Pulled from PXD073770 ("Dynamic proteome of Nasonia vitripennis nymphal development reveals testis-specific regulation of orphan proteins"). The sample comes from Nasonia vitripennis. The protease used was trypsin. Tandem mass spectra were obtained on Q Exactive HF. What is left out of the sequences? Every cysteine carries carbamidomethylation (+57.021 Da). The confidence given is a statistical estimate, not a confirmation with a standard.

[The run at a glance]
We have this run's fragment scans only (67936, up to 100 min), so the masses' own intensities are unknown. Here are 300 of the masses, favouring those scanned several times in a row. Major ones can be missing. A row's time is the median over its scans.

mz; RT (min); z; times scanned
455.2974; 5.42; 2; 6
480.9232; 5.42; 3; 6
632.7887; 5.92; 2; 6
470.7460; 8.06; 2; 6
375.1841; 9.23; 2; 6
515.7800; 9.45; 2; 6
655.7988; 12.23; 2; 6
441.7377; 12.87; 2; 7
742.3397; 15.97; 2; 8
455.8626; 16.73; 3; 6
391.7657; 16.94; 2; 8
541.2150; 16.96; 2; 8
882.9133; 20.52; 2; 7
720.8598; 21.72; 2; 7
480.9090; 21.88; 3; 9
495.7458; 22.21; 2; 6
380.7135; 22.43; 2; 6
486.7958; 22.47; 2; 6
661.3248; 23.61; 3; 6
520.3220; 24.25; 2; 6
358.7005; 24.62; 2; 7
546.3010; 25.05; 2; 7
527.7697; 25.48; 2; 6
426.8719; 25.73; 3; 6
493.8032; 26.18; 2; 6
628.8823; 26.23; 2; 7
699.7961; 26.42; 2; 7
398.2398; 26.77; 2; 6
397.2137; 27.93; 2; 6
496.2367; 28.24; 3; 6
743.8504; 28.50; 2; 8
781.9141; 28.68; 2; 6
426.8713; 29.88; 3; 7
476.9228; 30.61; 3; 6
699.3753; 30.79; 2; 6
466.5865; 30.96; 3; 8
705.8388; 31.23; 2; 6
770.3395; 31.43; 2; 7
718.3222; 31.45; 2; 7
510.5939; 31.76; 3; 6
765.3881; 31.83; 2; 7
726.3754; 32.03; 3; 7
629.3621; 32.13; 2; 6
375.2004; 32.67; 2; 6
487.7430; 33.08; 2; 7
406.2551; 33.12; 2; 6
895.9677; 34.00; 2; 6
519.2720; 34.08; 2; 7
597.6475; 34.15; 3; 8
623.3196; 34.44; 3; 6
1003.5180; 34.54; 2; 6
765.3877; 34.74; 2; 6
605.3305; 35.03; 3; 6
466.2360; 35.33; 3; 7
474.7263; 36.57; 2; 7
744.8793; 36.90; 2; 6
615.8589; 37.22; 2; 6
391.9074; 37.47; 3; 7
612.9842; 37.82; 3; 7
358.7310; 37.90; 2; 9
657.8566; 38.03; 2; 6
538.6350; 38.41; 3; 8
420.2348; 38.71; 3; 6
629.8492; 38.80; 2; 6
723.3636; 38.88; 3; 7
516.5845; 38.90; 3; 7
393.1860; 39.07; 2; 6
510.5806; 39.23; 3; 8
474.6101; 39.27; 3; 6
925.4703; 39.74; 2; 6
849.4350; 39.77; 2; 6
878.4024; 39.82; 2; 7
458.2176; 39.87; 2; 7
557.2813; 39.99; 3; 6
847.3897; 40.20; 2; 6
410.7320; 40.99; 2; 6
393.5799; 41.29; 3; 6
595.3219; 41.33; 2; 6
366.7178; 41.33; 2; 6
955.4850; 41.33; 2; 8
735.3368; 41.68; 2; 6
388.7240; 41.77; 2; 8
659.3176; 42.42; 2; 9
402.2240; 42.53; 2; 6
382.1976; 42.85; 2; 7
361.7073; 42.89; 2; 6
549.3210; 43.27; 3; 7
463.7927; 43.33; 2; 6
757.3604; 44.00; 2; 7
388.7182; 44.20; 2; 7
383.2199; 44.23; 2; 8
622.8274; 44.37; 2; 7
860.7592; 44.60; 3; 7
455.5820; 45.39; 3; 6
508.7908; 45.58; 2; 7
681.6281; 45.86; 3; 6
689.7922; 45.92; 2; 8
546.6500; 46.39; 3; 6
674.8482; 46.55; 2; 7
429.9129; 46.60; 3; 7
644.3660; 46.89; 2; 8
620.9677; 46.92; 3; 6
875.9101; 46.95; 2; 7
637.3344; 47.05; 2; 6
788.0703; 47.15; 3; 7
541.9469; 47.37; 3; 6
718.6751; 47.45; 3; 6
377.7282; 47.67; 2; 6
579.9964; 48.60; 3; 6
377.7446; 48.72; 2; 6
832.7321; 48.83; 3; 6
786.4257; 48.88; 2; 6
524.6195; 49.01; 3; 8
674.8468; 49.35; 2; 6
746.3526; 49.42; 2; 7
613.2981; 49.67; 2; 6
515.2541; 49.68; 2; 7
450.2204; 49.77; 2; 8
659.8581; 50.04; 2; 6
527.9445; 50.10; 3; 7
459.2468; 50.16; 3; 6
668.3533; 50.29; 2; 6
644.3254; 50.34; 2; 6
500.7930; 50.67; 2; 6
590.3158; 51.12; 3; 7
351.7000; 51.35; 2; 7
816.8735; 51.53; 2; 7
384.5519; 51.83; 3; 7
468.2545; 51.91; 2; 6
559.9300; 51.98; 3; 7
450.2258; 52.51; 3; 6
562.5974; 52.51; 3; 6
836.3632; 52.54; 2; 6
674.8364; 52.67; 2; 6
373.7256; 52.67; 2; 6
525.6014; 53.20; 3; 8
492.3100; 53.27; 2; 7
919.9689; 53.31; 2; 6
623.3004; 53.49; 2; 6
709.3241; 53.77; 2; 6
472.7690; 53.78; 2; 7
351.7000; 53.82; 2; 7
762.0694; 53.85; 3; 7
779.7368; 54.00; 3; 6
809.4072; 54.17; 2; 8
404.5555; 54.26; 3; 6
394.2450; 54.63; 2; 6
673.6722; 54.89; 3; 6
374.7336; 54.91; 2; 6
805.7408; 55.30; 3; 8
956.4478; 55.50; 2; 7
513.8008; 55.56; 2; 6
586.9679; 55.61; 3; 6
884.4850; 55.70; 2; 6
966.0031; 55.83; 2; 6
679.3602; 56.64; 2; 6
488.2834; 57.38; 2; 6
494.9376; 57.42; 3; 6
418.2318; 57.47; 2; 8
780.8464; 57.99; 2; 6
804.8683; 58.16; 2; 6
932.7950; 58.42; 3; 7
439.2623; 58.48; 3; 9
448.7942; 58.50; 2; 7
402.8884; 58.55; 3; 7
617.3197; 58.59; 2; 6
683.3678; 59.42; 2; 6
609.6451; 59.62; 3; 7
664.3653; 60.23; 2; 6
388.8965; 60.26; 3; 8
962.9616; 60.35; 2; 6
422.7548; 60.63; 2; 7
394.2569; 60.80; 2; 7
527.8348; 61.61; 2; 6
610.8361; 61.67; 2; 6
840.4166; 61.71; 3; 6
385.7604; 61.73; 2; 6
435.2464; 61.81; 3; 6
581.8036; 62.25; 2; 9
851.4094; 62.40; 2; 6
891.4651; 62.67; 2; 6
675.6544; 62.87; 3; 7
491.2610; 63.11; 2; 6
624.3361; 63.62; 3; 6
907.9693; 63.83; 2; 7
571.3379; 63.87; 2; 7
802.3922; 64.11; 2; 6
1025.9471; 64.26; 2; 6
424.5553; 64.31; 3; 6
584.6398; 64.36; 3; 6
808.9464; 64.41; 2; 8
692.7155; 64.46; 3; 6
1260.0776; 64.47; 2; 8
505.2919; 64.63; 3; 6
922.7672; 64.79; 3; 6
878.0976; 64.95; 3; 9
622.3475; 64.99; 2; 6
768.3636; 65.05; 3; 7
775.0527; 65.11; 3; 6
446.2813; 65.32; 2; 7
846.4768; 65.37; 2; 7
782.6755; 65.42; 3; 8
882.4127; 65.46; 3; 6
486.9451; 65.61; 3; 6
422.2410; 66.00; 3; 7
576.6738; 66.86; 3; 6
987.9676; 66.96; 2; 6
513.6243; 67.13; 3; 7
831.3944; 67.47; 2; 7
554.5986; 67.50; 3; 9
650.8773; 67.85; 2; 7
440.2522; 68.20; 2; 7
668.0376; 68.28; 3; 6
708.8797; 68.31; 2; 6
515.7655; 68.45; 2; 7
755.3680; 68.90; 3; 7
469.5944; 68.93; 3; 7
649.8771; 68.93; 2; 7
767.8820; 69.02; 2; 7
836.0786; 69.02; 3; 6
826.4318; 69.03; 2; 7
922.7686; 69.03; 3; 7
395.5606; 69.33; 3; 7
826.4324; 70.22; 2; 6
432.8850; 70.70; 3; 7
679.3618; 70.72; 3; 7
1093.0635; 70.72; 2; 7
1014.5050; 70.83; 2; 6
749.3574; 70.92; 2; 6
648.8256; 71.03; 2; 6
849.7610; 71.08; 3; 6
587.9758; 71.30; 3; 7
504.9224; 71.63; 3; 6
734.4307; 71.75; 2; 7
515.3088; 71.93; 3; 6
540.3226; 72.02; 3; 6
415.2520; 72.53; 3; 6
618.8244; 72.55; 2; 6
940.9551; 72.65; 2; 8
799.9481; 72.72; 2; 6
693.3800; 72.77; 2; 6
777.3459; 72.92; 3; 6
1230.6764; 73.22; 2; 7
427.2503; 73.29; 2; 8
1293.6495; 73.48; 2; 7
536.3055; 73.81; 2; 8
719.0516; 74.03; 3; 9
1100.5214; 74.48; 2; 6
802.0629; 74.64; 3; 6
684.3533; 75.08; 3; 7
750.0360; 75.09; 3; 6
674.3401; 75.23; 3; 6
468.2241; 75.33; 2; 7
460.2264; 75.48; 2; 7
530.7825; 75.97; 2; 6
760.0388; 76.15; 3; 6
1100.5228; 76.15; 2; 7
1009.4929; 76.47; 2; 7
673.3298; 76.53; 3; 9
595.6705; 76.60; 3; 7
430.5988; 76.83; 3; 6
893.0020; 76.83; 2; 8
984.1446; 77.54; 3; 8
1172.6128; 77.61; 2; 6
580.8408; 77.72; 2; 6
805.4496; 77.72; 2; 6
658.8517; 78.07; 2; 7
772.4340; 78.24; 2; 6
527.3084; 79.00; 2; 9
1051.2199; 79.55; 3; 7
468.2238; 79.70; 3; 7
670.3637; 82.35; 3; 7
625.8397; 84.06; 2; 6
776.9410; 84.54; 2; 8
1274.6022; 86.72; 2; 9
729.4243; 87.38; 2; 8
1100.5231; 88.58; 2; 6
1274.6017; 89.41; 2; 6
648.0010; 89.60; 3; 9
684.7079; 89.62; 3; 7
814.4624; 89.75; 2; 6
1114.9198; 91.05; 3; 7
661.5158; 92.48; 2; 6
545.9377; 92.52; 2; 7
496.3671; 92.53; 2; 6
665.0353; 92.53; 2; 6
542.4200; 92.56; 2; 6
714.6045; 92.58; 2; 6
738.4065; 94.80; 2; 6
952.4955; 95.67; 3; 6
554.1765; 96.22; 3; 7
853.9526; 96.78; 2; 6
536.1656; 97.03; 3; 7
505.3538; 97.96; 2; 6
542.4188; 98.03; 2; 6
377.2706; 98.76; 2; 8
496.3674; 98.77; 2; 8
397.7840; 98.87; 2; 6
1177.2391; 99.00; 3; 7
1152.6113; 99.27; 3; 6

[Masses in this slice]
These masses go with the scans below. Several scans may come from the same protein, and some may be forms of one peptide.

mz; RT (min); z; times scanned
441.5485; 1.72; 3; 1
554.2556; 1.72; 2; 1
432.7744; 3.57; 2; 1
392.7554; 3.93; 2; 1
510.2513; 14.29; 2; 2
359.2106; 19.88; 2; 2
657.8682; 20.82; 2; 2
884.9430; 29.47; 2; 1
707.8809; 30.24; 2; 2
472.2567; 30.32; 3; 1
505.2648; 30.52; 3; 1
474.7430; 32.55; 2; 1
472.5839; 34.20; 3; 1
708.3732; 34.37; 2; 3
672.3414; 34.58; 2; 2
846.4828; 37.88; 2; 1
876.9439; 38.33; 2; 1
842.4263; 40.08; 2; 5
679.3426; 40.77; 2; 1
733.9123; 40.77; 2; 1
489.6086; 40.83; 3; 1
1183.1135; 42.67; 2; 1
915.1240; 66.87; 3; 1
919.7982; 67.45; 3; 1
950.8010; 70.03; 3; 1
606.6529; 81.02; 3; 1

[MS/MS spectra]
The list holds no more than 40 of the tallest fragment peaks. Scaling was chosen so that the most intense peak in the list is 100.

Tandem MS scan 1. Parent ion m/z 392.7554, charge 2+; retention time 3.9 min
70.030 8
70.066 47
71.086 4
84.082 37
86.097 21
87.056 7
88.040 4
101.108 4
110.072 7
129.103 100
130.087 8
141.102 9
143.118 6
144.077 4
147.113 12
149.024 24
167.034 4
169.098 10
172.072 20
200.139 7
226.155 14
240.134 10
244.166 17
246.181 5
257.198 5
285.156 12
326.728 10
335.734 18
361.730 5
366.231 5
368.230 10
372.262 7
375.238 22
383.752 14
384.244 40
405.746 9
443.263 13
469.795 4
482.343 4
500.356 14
Interpretation: NGIKKPK - 99%
Source protein: 60S ribosomal protein L29 (100115975, A0A7M7G7N2)
Annotated peaks: 147.113 (y1); 244.166 (y2); 372.262 (y3); 500.356 (y4); 335.734 (y6++); 172.072 (b2); 285.156 (b3); 129.103 (y1-H2O); 130.087 (y1-NH3); 226.155 (y2-H2O); 482.343 (y4-H2O); 87.056 (a1); 144.077 (a2); 383.752 (precursor-H2O++); 384.244 (precursor-NH3++); 257.198 (internal KK); 70.066 (imm P); 84.082 (imm K-NH3); 86.097 (imm L/I); 101.108 (imm K)

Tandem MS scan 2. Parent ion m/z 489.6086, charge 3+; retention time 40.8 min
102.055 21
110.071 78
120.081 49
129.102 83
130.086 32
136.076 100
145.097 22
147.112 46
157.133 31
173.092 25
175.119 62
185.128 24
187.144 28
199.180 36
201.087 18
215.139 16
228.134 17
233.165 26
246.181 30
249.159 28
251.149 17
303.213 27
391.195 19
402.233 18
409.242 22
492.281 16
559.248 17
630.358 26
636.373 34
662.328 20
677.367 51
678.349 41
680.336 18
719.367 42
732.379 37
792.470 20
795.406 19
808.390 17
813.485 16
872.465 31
Interpretation: LNRYQGVNLYVK - 99%
Source protein: Polyadenylate-binding protein (100113726, A0A7M7J6Q0)
Annotated peaks: 147.112 (y1); 246.181 (y2); 409.242 (y3); 636.373 (y5); 792.470 (y7); 677.367 (y11++); 228.134 (b2); 732.379 (b6); 129.102 (y1-H2O); 130.086 (y1-NH3); 391.195 (internal NLY); 136.076 (imm Y)

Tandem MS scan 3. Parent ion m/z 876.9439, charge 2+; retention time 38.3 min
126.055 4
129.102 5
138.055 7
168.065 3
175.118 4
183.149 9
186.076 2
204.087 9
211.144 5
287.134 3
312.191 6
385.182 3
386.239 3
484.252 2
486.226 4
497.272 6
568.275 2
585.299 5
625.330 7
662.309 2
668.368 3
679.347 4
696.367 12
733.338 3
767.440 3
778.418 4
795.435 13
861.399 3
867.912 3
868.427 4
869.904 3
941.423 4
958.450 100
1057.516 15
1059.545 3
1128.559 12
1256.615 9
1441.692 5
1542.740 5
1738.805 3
Interpretation: PITGQQAVPGAANMQNR - 99%
Source protein: Polyadenylate-binding protein (100113726, A0A7M7J6Q0)
Annotated peaks: 175.118 (y1); 662.309 (y5); 733.338 (y6); 861.399 (y8); 958.450 (y9); 1057.516 (y10); 1128.559 (y11); 1256.615 (y12); 1441.692 (y14); 1542.740 (y15); 211.144 (b2); 312.191 (b3); 497.272 (b5); 625.330 (b6); 696.367 (b7); 795.435 (b8); 941.423 (y9-NH3); 183.149 (a2); 668.368 (a7); 767.440 (a8); 868.427 (precursor-NH3++); 287.134 (internal TGQ); 385.182 (internal GQQA)

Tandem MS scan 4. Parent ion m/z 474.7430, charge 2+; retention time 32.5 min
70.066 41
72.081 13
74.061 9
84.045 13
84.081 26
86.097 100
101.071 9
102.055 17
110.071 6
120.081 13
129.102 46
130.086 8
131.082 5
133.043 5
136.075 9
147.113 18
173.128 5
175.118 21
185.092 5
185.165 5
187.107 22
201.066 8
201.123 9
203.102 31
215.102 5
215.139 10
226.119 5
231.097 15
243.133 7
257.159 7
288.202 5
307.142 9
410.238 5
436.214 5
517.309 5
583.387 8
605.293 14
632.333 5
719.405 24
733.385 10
Interpretation: TELSHAYK - 40% or DVTDAASIR selected as M+1 - 10% or none of these - 50%
Source protein: Cdc23 domain-containing protein (100123949, A0A7M7G942), if the peptide is right
Annotated peaks (top candidate): 147.113 (y1); 605.293 (y5); 231.097 (b2); 129.102 (y1-H2O); 130.086 (y1-NH3); 74.061 (a1); 203.102 (a2); 84.045 (imm E-H2O); 84.081 (imm K-NH3); 86.097 (imm L/I); 102.055 (imm E); 110.071 (imm H); 136.075 (imm Y)

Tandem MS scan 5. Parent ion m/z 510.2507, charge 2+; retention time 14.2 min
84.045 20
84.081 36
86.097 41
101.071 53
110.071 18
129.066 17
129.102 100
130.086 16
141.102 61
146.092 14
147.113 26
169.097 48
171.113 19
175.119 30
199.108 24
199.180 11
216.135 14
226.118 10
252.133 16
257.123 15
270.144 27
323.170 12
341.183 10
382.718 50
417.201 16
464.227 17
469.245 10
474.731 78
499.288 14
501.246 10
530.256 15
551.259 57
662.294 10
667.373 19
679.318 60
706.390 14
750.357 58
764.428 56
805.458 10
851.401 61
Interpretation: APTAQSSMAR - 99%
Source protein: Polyadenylate-binding protein (100113726, A0A7M7J6Q0)
Annotated peaks: 175.119 (y1); 464.227 (y4); 551.259 (y5); 679.318 (y6); 750.357 (y7); 851.401 (y8); 474.731 (y9++); 169.097 (b2); 270.144 (b3); 341.183 (b4); 469.245 (b5); 662.294 (y6-NH3); 417.201 (y8-H2O++); 252.133 (b3-H2O); 323.170 (b4-H2O); 141.102 (a2); 501.246 (precursor-H2O++); 171.113 (internal PT-CO); 199.108 (internal PT); 84.045 (imm Q-NH3); 101.071 (imm Q)
Another precursor seems to contribute: AGQPPAPAPSK/2 at m/z 510.78, with 129.066 (b2); 147.113 (y1); 257.123 (b3); 499.288 (y5); 667.373 (y7); 764.428 (y8)

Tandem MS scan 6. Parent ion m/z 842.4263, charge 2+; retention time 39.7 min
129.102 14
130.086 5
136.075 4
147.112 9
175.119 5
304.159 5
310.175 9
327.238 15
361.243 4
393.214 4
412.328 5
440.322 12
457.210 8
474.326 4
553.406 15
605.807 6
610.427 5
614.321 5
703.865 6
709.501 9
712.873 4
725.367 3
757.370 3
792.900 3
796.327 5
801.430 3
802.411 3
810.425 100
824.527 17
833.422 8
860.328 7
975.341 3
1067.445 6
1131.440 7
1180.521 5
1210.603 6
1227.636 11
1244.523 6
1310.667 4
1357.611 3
Interpretation: no peptide assigned

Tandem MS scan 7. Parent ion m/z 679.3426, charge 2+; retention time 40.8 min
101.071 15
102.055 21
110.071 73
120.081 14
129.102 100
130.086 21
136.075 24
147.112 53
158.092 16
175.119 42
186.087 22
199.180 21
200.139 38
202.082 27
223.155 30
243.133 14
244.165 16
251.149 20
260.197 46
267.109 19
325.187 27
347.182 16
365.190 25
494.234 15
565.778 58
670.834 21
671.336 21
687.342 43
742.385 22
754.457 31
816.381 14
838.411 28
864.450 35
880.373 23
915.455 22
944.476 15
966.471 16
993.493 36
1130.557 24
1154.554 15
Interpretation: NLHESTLGMDLK - 90%
Source protein: 60S ribosomal protein L29 (100115975, A0A7M7G7N2)
Annotated peaks: 147.112 (y1); 260.197 (y2); 864.450 (y8); 993.493 (y9); 1130.557 (y10); 565.778 (y10++); 365.190 (b3); 494.234 (b4); 129.102 (y1-H2O); 130.086 (y1-NH3); 347.182 (b3-H2O); 200.139 (a2); 670.834 (precursor-NH3++); 223.155 (internal LH-CO); 251.149 (internal LH); 267.109 (internal HE); 102.055 (imm E); 110.071 (imm H); 671.336 (precursor-NH3++ iso1)

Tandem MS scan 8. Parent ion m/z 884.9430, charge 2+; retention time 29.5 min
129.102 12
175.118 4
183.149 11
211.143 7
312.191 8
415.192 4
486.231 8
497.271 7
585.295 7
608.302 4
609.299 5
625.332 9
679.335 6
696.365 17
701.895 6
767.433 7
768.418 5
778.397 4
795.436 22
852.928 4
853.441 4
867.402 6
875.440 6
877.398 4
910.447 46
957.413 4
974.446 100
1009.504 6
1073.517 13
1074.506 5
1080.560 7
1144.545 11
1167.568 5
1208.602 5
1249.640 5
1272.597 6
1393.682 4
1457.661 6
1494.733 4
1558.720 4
Against scan 3, this peptide measures about 16.00 Da heavier. Recurring here: that scan's b2, b3, b5, b6, b7, b8 and y1. Shifted by that mass: scan 3's y8 to 877.398, y9 to 974.446, y10 to 1073.517, y11 to 1144.545, y12 to 1272.597.
Interpretation: PITGQQAVPGAANM(ox)QNR - 98%
Source protein: Polyadenylate-binding protein (100113726, A0A7M7J6Q0)
Annotated peaks: 175.118 (y1); 877.398 (y8); 974.446 (y9); 1073.517 (y10); 1144.545 (y11); 1272.597 (y12); 1558.720 (y15); 211.143 (b2); 312.191 (b3); 497.271 (b5); 625.332 (b6); 696.365 (b7); 795.436 (b8); 910.447 (y9-CH4SO); 957.413 (y9-NH3); 1080.560 (y11-CH4SO); 1393.682 (y14-CH4SO); 1494.733 (y15-CH4SO); 608.302 (b6-NH3); 679.335 (b7-NH3); 778.397 (b8-NH3); 183.149 (a2); 415.192 (internal TGQQ)

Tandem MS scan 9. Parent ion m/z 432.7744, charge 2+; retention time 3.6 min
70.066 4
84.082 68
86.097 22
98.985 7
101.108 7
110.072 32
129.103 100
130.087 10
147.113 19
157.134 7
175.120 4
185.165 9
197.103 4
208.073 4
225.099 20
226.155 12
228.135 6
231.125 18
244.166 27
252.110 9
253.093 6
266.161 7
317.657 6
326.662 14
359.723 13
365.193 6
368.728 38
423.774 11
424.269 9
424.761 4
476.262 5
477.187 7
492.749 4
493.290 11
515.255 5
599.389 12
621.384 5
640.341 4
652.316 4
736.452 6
Interpretation: KHNLKPK - 99%
Source protein: 60S ribosomal protein L29 (100115975, A0A7M7G7N2)
Annotated peaks: 147.113 (y1); 244.166 (y2); 599.389 (y5); 736.452 (y6); 368.728 (y6++); 266.161 (b2); 493.290 (b4); 621.384 (b5); 359.723 (b6++); 129.103 (y1-H2O); 130.087 (y1-NH3); 226.155 (y2-H2O); 476.262 (b4-NH3); 101.108 (a1); 423.774 (precursor-H2O++); 228.135 (internal NL); 252.110 (internal HN); 365.193 (internal HNL); 70.066 (imm P); 84.082 (imm K-NH3); 86.097 (imm L/I); 110.072 (imm H)

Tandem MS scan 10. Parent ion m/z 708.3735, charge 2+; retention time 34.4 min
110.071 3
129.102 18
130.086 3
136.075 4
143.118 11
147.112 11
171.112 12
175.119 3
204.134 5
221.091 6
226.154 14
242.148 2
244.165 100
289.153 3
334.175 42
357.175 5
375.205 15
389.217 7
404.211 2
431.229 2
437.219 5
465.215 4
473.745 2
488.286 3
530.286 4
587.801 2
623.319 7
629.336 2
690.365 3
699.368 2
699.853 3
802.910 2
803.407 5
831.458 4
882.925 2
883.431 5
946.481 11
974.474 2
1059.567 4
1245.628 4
Interpretation: AVADLN(deam)GKEIAEGK - 98%
Source protein: Polyadenylate-binding protein (100113726, A0A7M7J6Q0)
Annotated peaks: 147.112 (y1); 204.134 (y2); 404.211 (y4); 831.458 (y8); 946.481 (y9); 473.745 (y9++); 1059.567 (y10); 530.286 (y10++); 587.801 (y11++); 1245.628 (y12); 623.319 (y12++); 171.112 (b2); 242.148 (b3); 357.175 (b4); 129.102 (y1-H2O); 130.086 (y1-NH3); 143.118 (a2); 699.368 (precursor-H2O++); 699.853 (precursor-NH3++)

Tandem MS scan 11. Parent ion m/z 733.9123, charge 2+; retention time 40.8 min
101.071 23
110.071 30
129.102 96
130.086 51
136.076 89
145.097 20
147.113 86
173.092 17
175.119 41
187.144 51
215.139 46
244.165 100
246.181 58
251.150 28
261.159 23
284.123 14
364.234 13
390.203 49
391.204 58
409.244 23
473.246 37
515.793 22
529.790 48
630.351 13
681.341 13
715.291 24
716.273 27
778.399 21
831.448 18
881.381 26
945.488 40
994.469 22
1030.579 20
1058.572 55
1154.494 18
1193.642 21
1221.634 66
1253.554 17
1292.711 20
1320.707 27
Same neutral mass as scan 2, at another charge and at about the same time. The peaks in common include that scan's y1, y2 and y3.
Interpretation: LNRYQGVNLYVK - 90%
Source protein: Polyadenylate-binding protein (100113726, A0A7M7J6Q0)
Annotated peaks: 147.113 (y1); 246.181 (y2); 409.244 (y3); 831.448 (b7); 945.488 (b8); 473.246 (b8++); 1058.572 (b9); 529.790 (b9++); 1221.634 (b10); 1320.707 (b11); 129.102 (y1-H2O); 130.086 (y1-NH3); 1030.579 (a9); 1193.642 (a10); 1292.711 (a11); 101.071 (imm Q); 136.076 (imm Y)

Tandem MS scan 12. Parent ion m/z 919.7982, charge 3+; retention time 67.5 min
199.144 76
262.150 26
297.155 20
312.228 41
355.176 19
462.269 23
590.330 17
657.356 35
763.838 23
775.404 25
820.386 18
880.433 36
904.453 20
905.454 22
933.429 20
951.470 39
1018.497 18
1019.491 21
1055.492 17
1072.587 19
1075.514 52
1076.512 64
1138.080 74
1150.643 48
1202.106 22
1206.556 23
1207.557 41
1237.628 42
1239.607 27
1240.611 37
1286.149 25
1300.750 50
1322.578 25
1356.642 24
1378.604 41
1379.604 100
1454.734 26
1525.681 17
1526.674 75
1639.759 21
Interpretation: WPAQPVR(me)PNAQAAGSNFATMQTPFR - 35% or none of these - 65%
Source protein: Polyadenylate-binding protein (100113726, A0A7M7J6Q0), if the peptide is right
Annotated peaks: 880.433 (y7); 951.470 (y8); 1356.642 (y12); 1138.080 (y21++); 1202.106 (y22++); 1237.628 (y23++); 1286.149 (y24++); 355.176 (b3); 297.155 (internal PAQ)

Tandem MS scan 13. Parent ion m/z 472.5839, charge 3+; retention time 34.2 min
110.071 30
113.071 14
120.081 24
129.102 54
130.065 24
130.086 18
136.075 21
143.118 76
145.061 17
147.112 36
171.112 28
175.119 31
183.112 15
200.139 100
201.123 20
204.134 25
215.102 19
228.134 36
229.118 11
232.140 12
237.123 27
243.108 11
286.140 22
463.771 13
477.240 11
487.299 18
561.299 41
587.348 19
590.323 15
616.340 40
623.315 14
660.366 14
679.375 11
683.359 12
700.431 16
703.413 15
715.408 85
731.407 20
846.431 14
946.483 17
Same neutral mass as scan 10, at another charge and at about the same time. Shared peaks include scan 10's b2, y1, y2, y9 and y12++.
Interpretation: AVADLN(deam)GKEIAEGK - 70% or none of these - 30%
Source protein: Polyadenylate-binding protein (100113726, A0A7M7J6Q0), if the peptide is right
Annotated peaks: 147.112 (y1); 204.134 (y2); 946.483 (y9); 623.315 (y12++); 171.112 (b2); 129.102 (y1-H2O); 130.086 (y1-NH3); 143.118 (a2); 286.140 (internal VAD)

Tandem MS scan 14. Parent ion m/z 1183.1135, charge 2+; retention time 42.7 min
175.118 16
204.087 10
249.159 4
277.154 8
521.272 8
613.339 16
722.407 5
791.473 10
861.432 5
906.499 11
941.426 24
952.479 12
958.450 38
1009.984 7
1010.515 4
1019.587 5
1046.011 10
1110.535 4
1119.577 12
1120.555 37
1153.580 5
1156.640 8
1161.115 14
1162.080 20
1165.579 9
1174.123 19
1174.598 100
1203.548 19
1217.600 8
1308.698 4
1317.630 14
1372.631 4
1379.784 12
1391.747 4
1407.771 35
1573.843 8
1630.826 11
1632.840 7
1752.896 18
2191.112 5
Against scan 3, the neutral mass is about 612.34 Da heavier. The peaks in common include that scan's y1 and y9. Shifted by that mass: scan 3's b7 to 1308.698 (b13 here), b8 to 1407.771 (b14 here).
Interpretation: NALSARPITGQQAVPGAANMQNR - 60% or none of these - 40%
Source protein: Polyadenylate-binding protein (100113726, A0A7M7J6Q0), if the peptide is right
Annotated peaks: 175.118 (y1); 958.450 (y9); 613.339 (b6); 1308.698 (b13); 1407.771 (b14); 2191.112 (b22); 941.426 (y9-NH3); 1174.598 (precursor-NH3++)
Another precursor seems to contribute: YLADNTDTSQTHIDKFQQLK/2 at m/z 1183.58, with 277.154 (b2); 791.473 (y6); 906.499 (y7); 1019.587 (y8); 1156.640 (y9)

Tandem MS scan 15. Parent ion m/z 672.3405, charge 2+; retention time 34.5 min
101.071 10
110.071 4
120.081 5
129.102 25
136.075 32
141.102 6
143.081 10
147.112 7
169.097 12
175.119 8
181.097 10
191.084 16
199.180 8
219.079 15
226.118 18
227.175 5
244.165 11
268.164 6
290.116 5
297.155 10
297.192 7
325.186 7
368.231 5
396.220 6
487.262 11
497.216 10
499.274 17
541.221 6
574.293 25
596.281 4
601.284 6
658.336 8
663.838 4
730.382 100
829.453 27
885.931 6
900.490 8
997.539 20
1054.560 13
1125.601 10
Interpretation: SMAGPAVGVSPQSR - 99%
Source protein: Polyadenylate-binding protein (100113726, A0A7M7J6Q0)
Annotated peaks: 175.119 (y1); 487.262 (y4); 574.293 (y5); 730.382 (y7); 829.453 (y8); 900.490 (y9); 997.539 (y10); 499.274 (y10++); 1054.560 (y11); 1125.601 (y12); 219.079 (b2); 290.116 (b3); 497.216 (b6-H2O); 596.281 (b7-H2O); 191.084 (a2); 141.102 (internal PA-CO); 169.097 (internal PA); 226.118 (internal PQ); 268.164 (internal PAV); 297.155 (internal AGPA); 325.186 (internal GPAV); 101.071 (imm Q)

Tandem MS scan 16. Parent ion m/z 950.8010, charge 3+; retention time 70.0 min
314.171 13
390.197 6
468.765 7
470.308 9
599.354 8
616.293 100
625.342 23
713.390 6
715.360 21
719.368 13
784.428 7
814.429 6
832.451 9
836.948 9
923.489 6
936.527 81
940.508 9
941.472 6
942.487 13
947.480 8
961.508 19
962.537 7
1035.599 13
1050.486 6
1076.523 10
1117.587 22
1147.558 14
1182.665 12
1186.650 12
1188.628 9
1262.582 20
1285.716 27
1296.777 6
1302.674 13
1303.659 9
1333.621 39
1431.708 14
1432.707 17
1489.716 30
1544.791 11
Interpretation: MQHM(ox)GQVFQAGGAGSYFVPTLPQPQR selected as M+2 - 30% or M(ox)QHMGQVFQAGGAGSYFVPTLPQPQR selected as M+2 - 30% or none of these - 40%
Source protein: Polyadenylate-binding protein (100113726, A0A7M7J6Q0), if the peptide is right
Annotated peaks (top candidate): 625.342 (y5); 936.527 (y8); 468.765 (y8++); 1035.599 (y9); 1182.665 (y10)

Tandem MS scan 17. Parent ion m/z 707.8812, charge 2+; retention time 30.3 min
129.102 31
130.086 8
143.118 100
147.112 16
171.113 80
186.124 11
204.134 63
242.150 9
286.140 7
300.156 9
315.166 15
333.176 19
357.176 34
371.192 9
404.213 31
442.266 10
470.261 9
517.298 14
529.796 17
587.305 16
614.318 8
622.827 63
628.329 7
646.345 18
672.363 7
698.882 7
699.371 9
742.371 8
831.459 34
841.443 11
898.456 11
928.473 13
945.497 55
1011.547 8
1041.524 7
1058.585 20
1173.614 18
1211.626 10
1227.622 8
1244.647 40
Against scan 10, the neutral mass is about 0.98 Da lighter. Shared peaks include scan 10's b2, b3, b4, y1, y2, y4 and y8. Shifted by that mass, divided by the ion's charge: scan 10's y9 to 945.497, y10 to 1058.585, y10++ to 529.796, y11++ to 587.305, y12 to 1244.647.
Interpretation: AVADLNGKEIAEGK - 99%
Source protein: Polyadenylate-binding protein (100113726, A0A7M7J6Q0)
Annotated peaks: 147.112 (y1); 204.134 (y2); 333.176 (y3); 404.213 (y4); 517.298 (y5); 646.345 (y6); 831.459 (y8); 945.497 (y9); 1058.585 (y10); 529.796 (y10++); 1173.614 (y11); 587.305 (y11++); 1244.647 (y12); 622.827 (y12++); 672.363 (y13++); 171.113 (b2); 242.150 (b3); 357.176 (b4); 470.261 (b5); 898.456 (b9); 1011.547 (b10); 1211.626 (b12); 129.102 (y1-H2O); 130.086 (y1-NH3); 186.124 (y2-H2O); 315.166 (y3-H2O); 628.329 (y6-H2O); 928.473 (y9-NH3); 1227.622 (y12-NH3); 614.318 (y12-NH3++); 143.118 (a2); 442.266 (a5); 699.371 (precursor-NH3++); 286.140 (internal VAD); 300.156 (internal ADL); 371.192 (internal IAEG)

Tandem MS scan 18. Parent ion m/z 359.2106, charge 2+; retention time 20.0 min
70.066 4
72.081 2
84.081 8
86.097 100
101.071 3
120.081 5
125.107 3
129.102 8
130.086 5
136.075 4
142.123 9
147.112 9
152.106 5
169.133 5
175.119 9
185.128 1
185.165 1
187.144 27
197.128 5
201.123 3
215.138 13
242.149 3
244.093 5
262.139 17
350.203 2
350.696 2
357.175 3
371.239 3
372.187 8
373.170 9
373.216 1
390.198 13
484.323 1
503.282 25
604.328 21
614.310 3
Interpretation: LTGALDK - 90%
Source protein: U-box domain-containing protein (A0A7M7QJU5)
Annotated peaks: 147.112 (y1); 262.139 (y2); 503.282 (y5); 604.328 (y6); 215.138 (b2); 129.102 (y1-H2O); 130.086 (y1-NH3); 197.128 (b2-H2O); 187.144 (a2); 350.203 (precursor-H2O++); 350.696 (precursor-NH3++); 185.128 (internal AL); 242.149 (internal GAL); 357.175 (internal GALD); 84.081 (imm K-NH3); 86.097 (imm L/I)

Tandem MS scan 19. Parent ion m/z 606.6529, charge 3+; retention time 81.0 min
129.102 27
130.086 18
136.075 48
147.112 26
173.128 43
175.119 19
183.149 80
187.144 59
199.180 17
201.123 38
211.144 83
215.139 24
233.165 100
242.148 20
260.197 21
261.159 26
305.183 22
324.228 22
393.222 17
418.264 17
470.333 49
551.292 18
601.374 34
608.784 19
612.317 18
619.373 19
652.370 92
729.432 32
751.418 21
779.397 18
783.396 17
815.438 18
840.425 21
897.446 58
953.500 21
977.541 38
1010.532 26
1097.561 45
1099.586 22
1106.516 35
Interpretation: LFPLIQCMYPHLTGK - 99%
Source protein: Polyadenylate-binding protein (100113726, A0A7M7J6Q0)
Annotated peaks: 147.112 (y1); 305.183 (y3); 418.264 (y4); 652.370 (y6); 815.438 (y7); 1106.516 (y9); 779.397 (y13++); 261.159 (b2); 129.102 (y1-H2O); 130.086 (y1-NH3); 201.123 (y4-NH3++); 608.784 (y10-H2O++); 233.165 (a2); 324.228 (internal PLI); 612.317 (internal PLIQC); 136.075 (imm Y)
Another precursor seems to contribute: TLLAHAIAGELQMPLLK/3 at m/z 607.02, with 215.139 (b2); 260.197 (y2); 470.333 (y4); 601.374 (y5); 729.432 (y6); 977.541 (b10)

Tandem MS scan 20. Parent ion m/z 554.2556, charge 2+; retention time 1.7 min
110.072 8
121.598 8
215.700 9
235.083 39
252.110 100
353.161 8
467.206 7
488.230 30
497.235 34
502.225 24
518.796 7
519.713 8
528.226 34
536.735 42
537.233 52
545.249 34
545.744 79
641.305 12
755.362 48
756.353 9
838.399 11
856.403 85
Interpretation: NHTNHNQSR - 99%
Source protein: 60S ribosomal protein L29 (100115975, A0A7M7G7N2)
Annotated peaks: 641.305 (y5); 755.362 (y6); 856.403 (y7); 497.235 (y8++); 252.110 (b2); 353.161 (b3); 467.206 (b4); 838.399 (y7-H2O); 488.230 (y8-H2O++); 235.083 (b2-NH3); 545.249 (precursor-H2O++); 545.744 (precursor-NH3++); 110.072 (imm H)

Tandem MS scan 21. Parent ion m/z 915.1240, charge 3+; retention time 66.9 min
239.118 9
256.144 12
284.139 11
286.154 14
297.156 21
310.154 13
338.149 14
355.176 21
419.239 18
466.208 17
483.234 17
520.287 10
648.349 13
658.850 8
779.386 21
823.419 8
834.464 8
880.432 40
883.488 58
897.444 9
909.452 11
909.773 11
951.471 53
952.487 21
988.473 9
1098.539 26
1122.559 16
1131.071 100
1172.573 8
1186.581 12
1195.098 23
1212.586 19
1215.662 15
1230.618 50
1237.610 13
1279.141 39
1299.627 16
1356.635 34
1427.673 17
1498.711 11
Interpretation: WPAQPVRPNAQAAGSNFATMQTPFR - 99%
Source protein: Polyadenylate-binding protein (100113726, A0A7M7J6Q0)
Annotated peaks: 419.239 (y3); 520.287 (y4); 648.349 (y5); 779.386 (y6); 880.432 (y7); 951.471 (y8); 1098.539 (y9); 1212.586 (y10); 1299.627 (y11); 1356.635 (y12); 1427.673 (y13); 1498.711 (y14); 1131.071 (y21++); 1195.098 (y22++); 1230.618 (y23++); 1279.141 (y24++); 284.139 (b2); 355.176 (b3); 483.234 (b4); 658.850 (b12++); 823.419 (b16++); 1122.559 (y21-NH3++); 1186.581 (y22-NH3++); 466.208 (b4-NH3); 256.144 (a2); 909.452 (precursor-NH3+++); 297.156 (internal PAQ)

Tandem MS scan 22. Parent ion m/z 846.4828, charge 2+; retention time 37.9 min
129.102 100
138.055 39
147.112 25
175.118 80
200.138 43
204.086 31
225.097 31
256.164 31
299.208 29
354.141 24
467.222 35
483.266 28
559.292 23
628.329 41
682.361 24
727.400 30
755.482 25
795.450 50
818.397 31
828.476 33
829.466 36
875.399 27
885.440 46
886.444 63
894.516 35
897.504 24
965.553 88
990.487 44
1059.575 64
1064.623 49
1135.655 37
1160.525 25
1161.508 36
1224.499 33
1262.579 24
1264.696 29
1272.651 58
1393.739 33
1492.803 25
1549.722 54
Interpretation: AKVEEAVAVLQAHQAK - 90%
Source protein: Polyadenylate-binding protein (100113726, A0A7M7J6Q0)
Annotated peaks: 147.112 (y1); 483.266 (y4); 682.361 (y6); 795.450 (y7); 894.516 (y8); 965.553 (y9); 1064.623 (y10); 1135.655 (y11); 1264.696 (y12); 1393.739 (y13); 1492.803 (y14); 200.138 (b2); 299.208 (b3); 628.329 (b6); 727.400 (b7); 897.504 (b9); 129.102 (y1-H2O)

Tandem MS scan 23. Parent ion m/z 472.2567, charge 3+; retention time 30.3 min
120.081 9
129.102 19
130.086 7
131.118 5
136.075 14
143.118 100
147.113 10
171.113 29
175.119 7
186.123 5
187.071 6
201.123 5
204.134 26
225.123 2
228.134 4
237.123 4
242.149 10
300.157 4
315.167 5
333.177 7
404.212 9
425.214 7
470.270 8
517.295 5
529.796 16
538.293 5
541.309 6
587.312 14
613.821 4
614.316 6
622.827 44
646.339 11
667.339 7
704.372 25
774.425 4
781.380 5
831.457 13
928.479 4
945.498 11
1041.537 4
Same neutral mass as scan 17, in a different charge state and at about the same time. Shared peaks include scan 17's y4, y5, y6, y8, y9, y10++, y11++ and y12++.
Interpretation: AVADLNGKEIAEGK - 99%
Source protein: Polyadenylate-binding protein (100113726, A0A7M7J6Q0)
Annotated peaks: 147.113 (y1); 204.134 (y2); 333.177 (y3); 404.212 (y4); 517.295 (y5); 646.339 (y6); 831.457 (y8); 945.498 (y9); 529.796 (y10++); 587.312 (y11++); 622.827 (y12++); 171.113 (b2); 242.149 (b3); 129.102 (y1-H2O); 130.086 (y1-NH3); 186.123 (y2-H2O); 315.167 (y3-H2O); 928.479 (y9-NH3); 613.821 (y12-H2O++); 614.316 (y12-NH3++); 143.118 (a2); 187.071 (internal AD); 228.134 (internal LN); 300.157 (internal ADL)

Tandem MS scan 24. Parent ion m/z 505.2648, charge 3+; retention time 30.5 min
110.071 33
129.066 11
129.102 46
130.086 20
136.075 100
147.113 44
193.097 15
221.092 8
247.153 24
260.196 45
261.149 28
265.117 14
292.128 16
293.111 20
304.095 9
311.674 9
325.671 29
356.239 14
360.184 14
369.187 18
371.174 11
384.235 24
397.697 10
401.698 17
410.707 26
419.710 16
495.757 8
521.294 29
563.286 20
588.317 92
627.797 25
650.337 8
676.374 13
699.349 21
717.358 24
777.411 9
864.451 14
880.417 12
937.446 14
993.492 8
Against scan 7, this peptide measures about 156.10 Da heavier. Shared peaks include scan 7's y1, y2, y8 and y9. Moved by the same mass: scan 7's b3 to 521.294 (b4 here), b4 to 650.337 (b5 here).
Interpretation: RNLHESTLGMDLK - 99%
Source protein: 60S ribosomal protein L29 (100115975, A0A7M7G7N2)
Annotated peaks: 147.113 (y1); 260.196 (y2); 563.286 (y5); 676.374 (y6); 777.411 (y7); 864.451 (y8); 993.492 (y9); 384.235 (b3); 521.294 (b4); 261.149 (b4++); 650.337 (b5); 325.671 (b5++); 369.187 (b6++); 419.710 (b7++); 627.797 (b11++); 129.102 (y1-H2O); 130.086 (y1-NH3); 360.184 (b6-H2O++); 410.707 (b7-H2O++); 495.757 (b9-H2O++); 356.239 (a3); 304.095 (internal GMD); 110.071 (imm H)
Another precursor seems to contribute: AGYEPCIAK/2 at m/z 504.74, with 129.066 (b2); 292.128 (b3); 588.317 (y5); 717.358 (y6); 880.417 (y7); 937.446 (y8)

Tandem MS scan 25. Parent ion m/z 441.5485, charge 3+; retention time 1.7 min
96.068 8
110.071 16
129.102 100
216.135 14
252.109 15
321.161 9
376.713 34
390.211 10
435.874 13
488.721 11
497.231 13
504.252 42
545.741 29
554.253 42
Interpretation: SKNHTNHNQSR - 95%
Source protein: 60S ribosomal protein L29 (100115975, A0A7M7G7N2)
Annotated peaks: 390.211 (y3); 504.252 (y4); 321.161 (y5++); 497.231 (y8++); 554.253 (y9++); 216.135 (b2); 488.721 (y8-NH3++); 545.741 (y9-NH3++); 435.874 (precursor-NH3+++); 252.109 (internal NH); 110.071 (imm H)

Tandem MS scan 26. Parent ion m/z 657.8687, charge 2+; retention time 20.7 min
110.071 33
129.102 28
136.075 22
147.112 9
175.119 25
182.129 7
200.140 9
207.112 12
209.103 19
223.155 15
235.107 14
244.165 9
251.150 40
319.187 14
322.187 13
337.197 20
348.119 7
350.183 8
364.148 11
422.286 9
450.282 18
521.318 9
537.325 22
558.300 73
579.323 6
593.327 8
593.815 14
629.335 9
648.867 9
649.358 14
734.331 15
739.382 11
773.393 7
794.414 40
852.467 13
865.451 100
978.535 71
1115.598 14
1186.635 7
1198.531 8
Interpretation: KAHLASQYLQR - 99%
Source protein: Polyadenylate-binding protein (100113726, A0A7M7J6Q0)
Annotated peaks: 175.119 (y1); 579.323 (y4); 794.414 (y6); 865.451 (y7); 978.535 (y8); 1115.598 (y9); 558.300 (y9++); 1186.635 (y10); 593.815 (y10++); 200.140 (b2); 337.197 (b3); 450.282 (b4); 521.318 (b5); 182.129 (b2-H2O); 319.187 (b3-H2O); 422.286 (a4); 648.867 (precursor-H2O++); 649.358 (precursor-NH3++); 209.103 (internal AH); 223.155 (internal HL-CO); 251.150 (internal HL); 322.187 (internal AHL); 110.071 (imm H); 136.075 (imm Y)
Another precursor seems to contribute: AYEVLSDPHKR/2 at m/z 657.84, with 235.107 (b2); 364.148 (b3); 537.325 (y4); 739.382 (y6); 852.467 (y7)

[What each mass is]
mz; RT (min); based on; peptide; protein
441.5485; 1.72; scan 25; SKNHTNHNQSR; 60S ribosomal protein L29 (A0A7M7G7N2)
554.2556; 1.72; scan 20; NHTNHNQSR; 60S ribosomal protein L29 (A0A7M7G7N2)
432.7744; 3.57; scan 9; KHNLKPK; 60S ribosomal protein L29 (A0A7M7G7N2)
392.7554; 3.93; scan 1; NGIKKPK; 60S ribosomal protein L29 (A0A7M7G7N2)
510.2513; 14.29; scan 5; APTAQSSMAR; Polyadenylate-binding protein (A0A7M7J6Q0)
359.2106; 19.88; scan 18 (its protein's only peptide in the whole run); LTGALDK; U-box domain-containing protein (A0A7M7QJU5) (rests on one peptide)
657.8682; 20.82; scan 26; KAHLASQYLQR; Polyadenylate-binding protein (A0A7M7J6Q0)
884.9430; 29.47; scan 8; PITGQQAVPGAANM(ox)QNR; Polyadenylate-binding protein (A0A7M7J6Q0)
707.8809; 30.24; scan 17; AVADLNGKEIAEGK; Polyadenylate-binding protein (A0A7M7J6Q0)
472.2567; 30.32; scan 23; AVADLNGKEIAEGK; Polyadenylate-binding protein (A0A7M7J6Q0)
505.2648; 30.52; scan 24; RNLHESTLGMDLK; 60S ribosomal protein L29 (A0A7M7G7N2)
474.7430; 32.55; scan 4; TELSHAYK (only a guess); Cdc23 domain-containing protein (A0A7M7G942), if the peptide is right
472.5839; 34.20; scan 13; AVADLN(deam)GKEIAEGK (uncertain); Polyadenylate-binding protein (A0A7M7J6Q0), if the peptide is right
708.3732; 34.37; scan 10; AVADLN(deam)GKEIAEGK; Polyadenylate-binding protein (A0A7M7J6Q0)
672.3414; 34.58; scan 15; SMAGPAVGVSPQSR; Polyadenylate-binding protein (A0A7M7J6Q0)
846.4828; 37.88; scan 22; AKVEEAVAVLQAHQAK; Polyadenylate-binding protein (A0A7M7J6Q0)
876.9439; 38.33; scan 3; PITGQQAVPGAANMQNR; Polyadenylate-binding protein (A0A7M7J6Q0)
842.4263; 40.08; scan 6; unlabelled; -
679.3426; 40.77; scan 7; NLHESTLGMDLK; 60S ribosomal protein L29 (A0A7M7G7N2)
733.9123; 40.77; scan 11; LNRYQGVNLYVK; Polyadenylate-binding protein (A0A7M7J6Q0)
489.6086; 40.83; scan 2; LNRYQGVNLYVK; Polyadenylate-binding protein (A0A7M7J6Q0)
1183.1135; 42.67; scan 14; NALSARPITGQQAVPGAANMQNR (uncertain); Polyadenylate-binding protein (A0A7M7J6Q0), if the peptide is right
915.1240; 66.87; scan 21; WPAQPVRPNAQAAGSNFATMQTPFR; Polyadenylate-binding protein (A0A7M7J6Q0)
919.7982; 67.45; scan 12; WPAQPVR(me)PNAQAAGSNFATMQTPFR (only a guess); Polyadenylate-binding protein (A0A7M7J6Q0), if the peptide is right
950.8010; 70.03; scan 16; MQHM(ox)GQVFQAGGAGSYFVPTLPQPQR selected as M+2 (only a guess); Polyadenylate-binding protein (A0A7M7J6Q0), if the peptide is right
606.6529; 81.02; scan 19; LFPLIQCMYPHLTGK; Polyadenylate-binding protein (A0A7M7J6Q0)

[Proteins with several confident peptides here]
- Scans 1, 7, 9, 20, 24 and 25: 6 peptides of 60S ribosomal protein L29 (100115975, A0A7M7G7N2). These scans cover residues 4-14, 19-38 and 48-54 of its 71 residues.
- Scans 2, 3, 5, 8, 10, 11, 15, 17, 19, 21, 22, 23 and 26: 9 peptides of Polyadenylate-binding protein (100113726, A0A7M7J6Q0). These scans cover residues 248-261, 290-301, 377-387, 434-458, 463-472, 479-509, 567-581 and 606-621 of its 627 residues. Scans 12, 13, 14 and 16 may belong here too.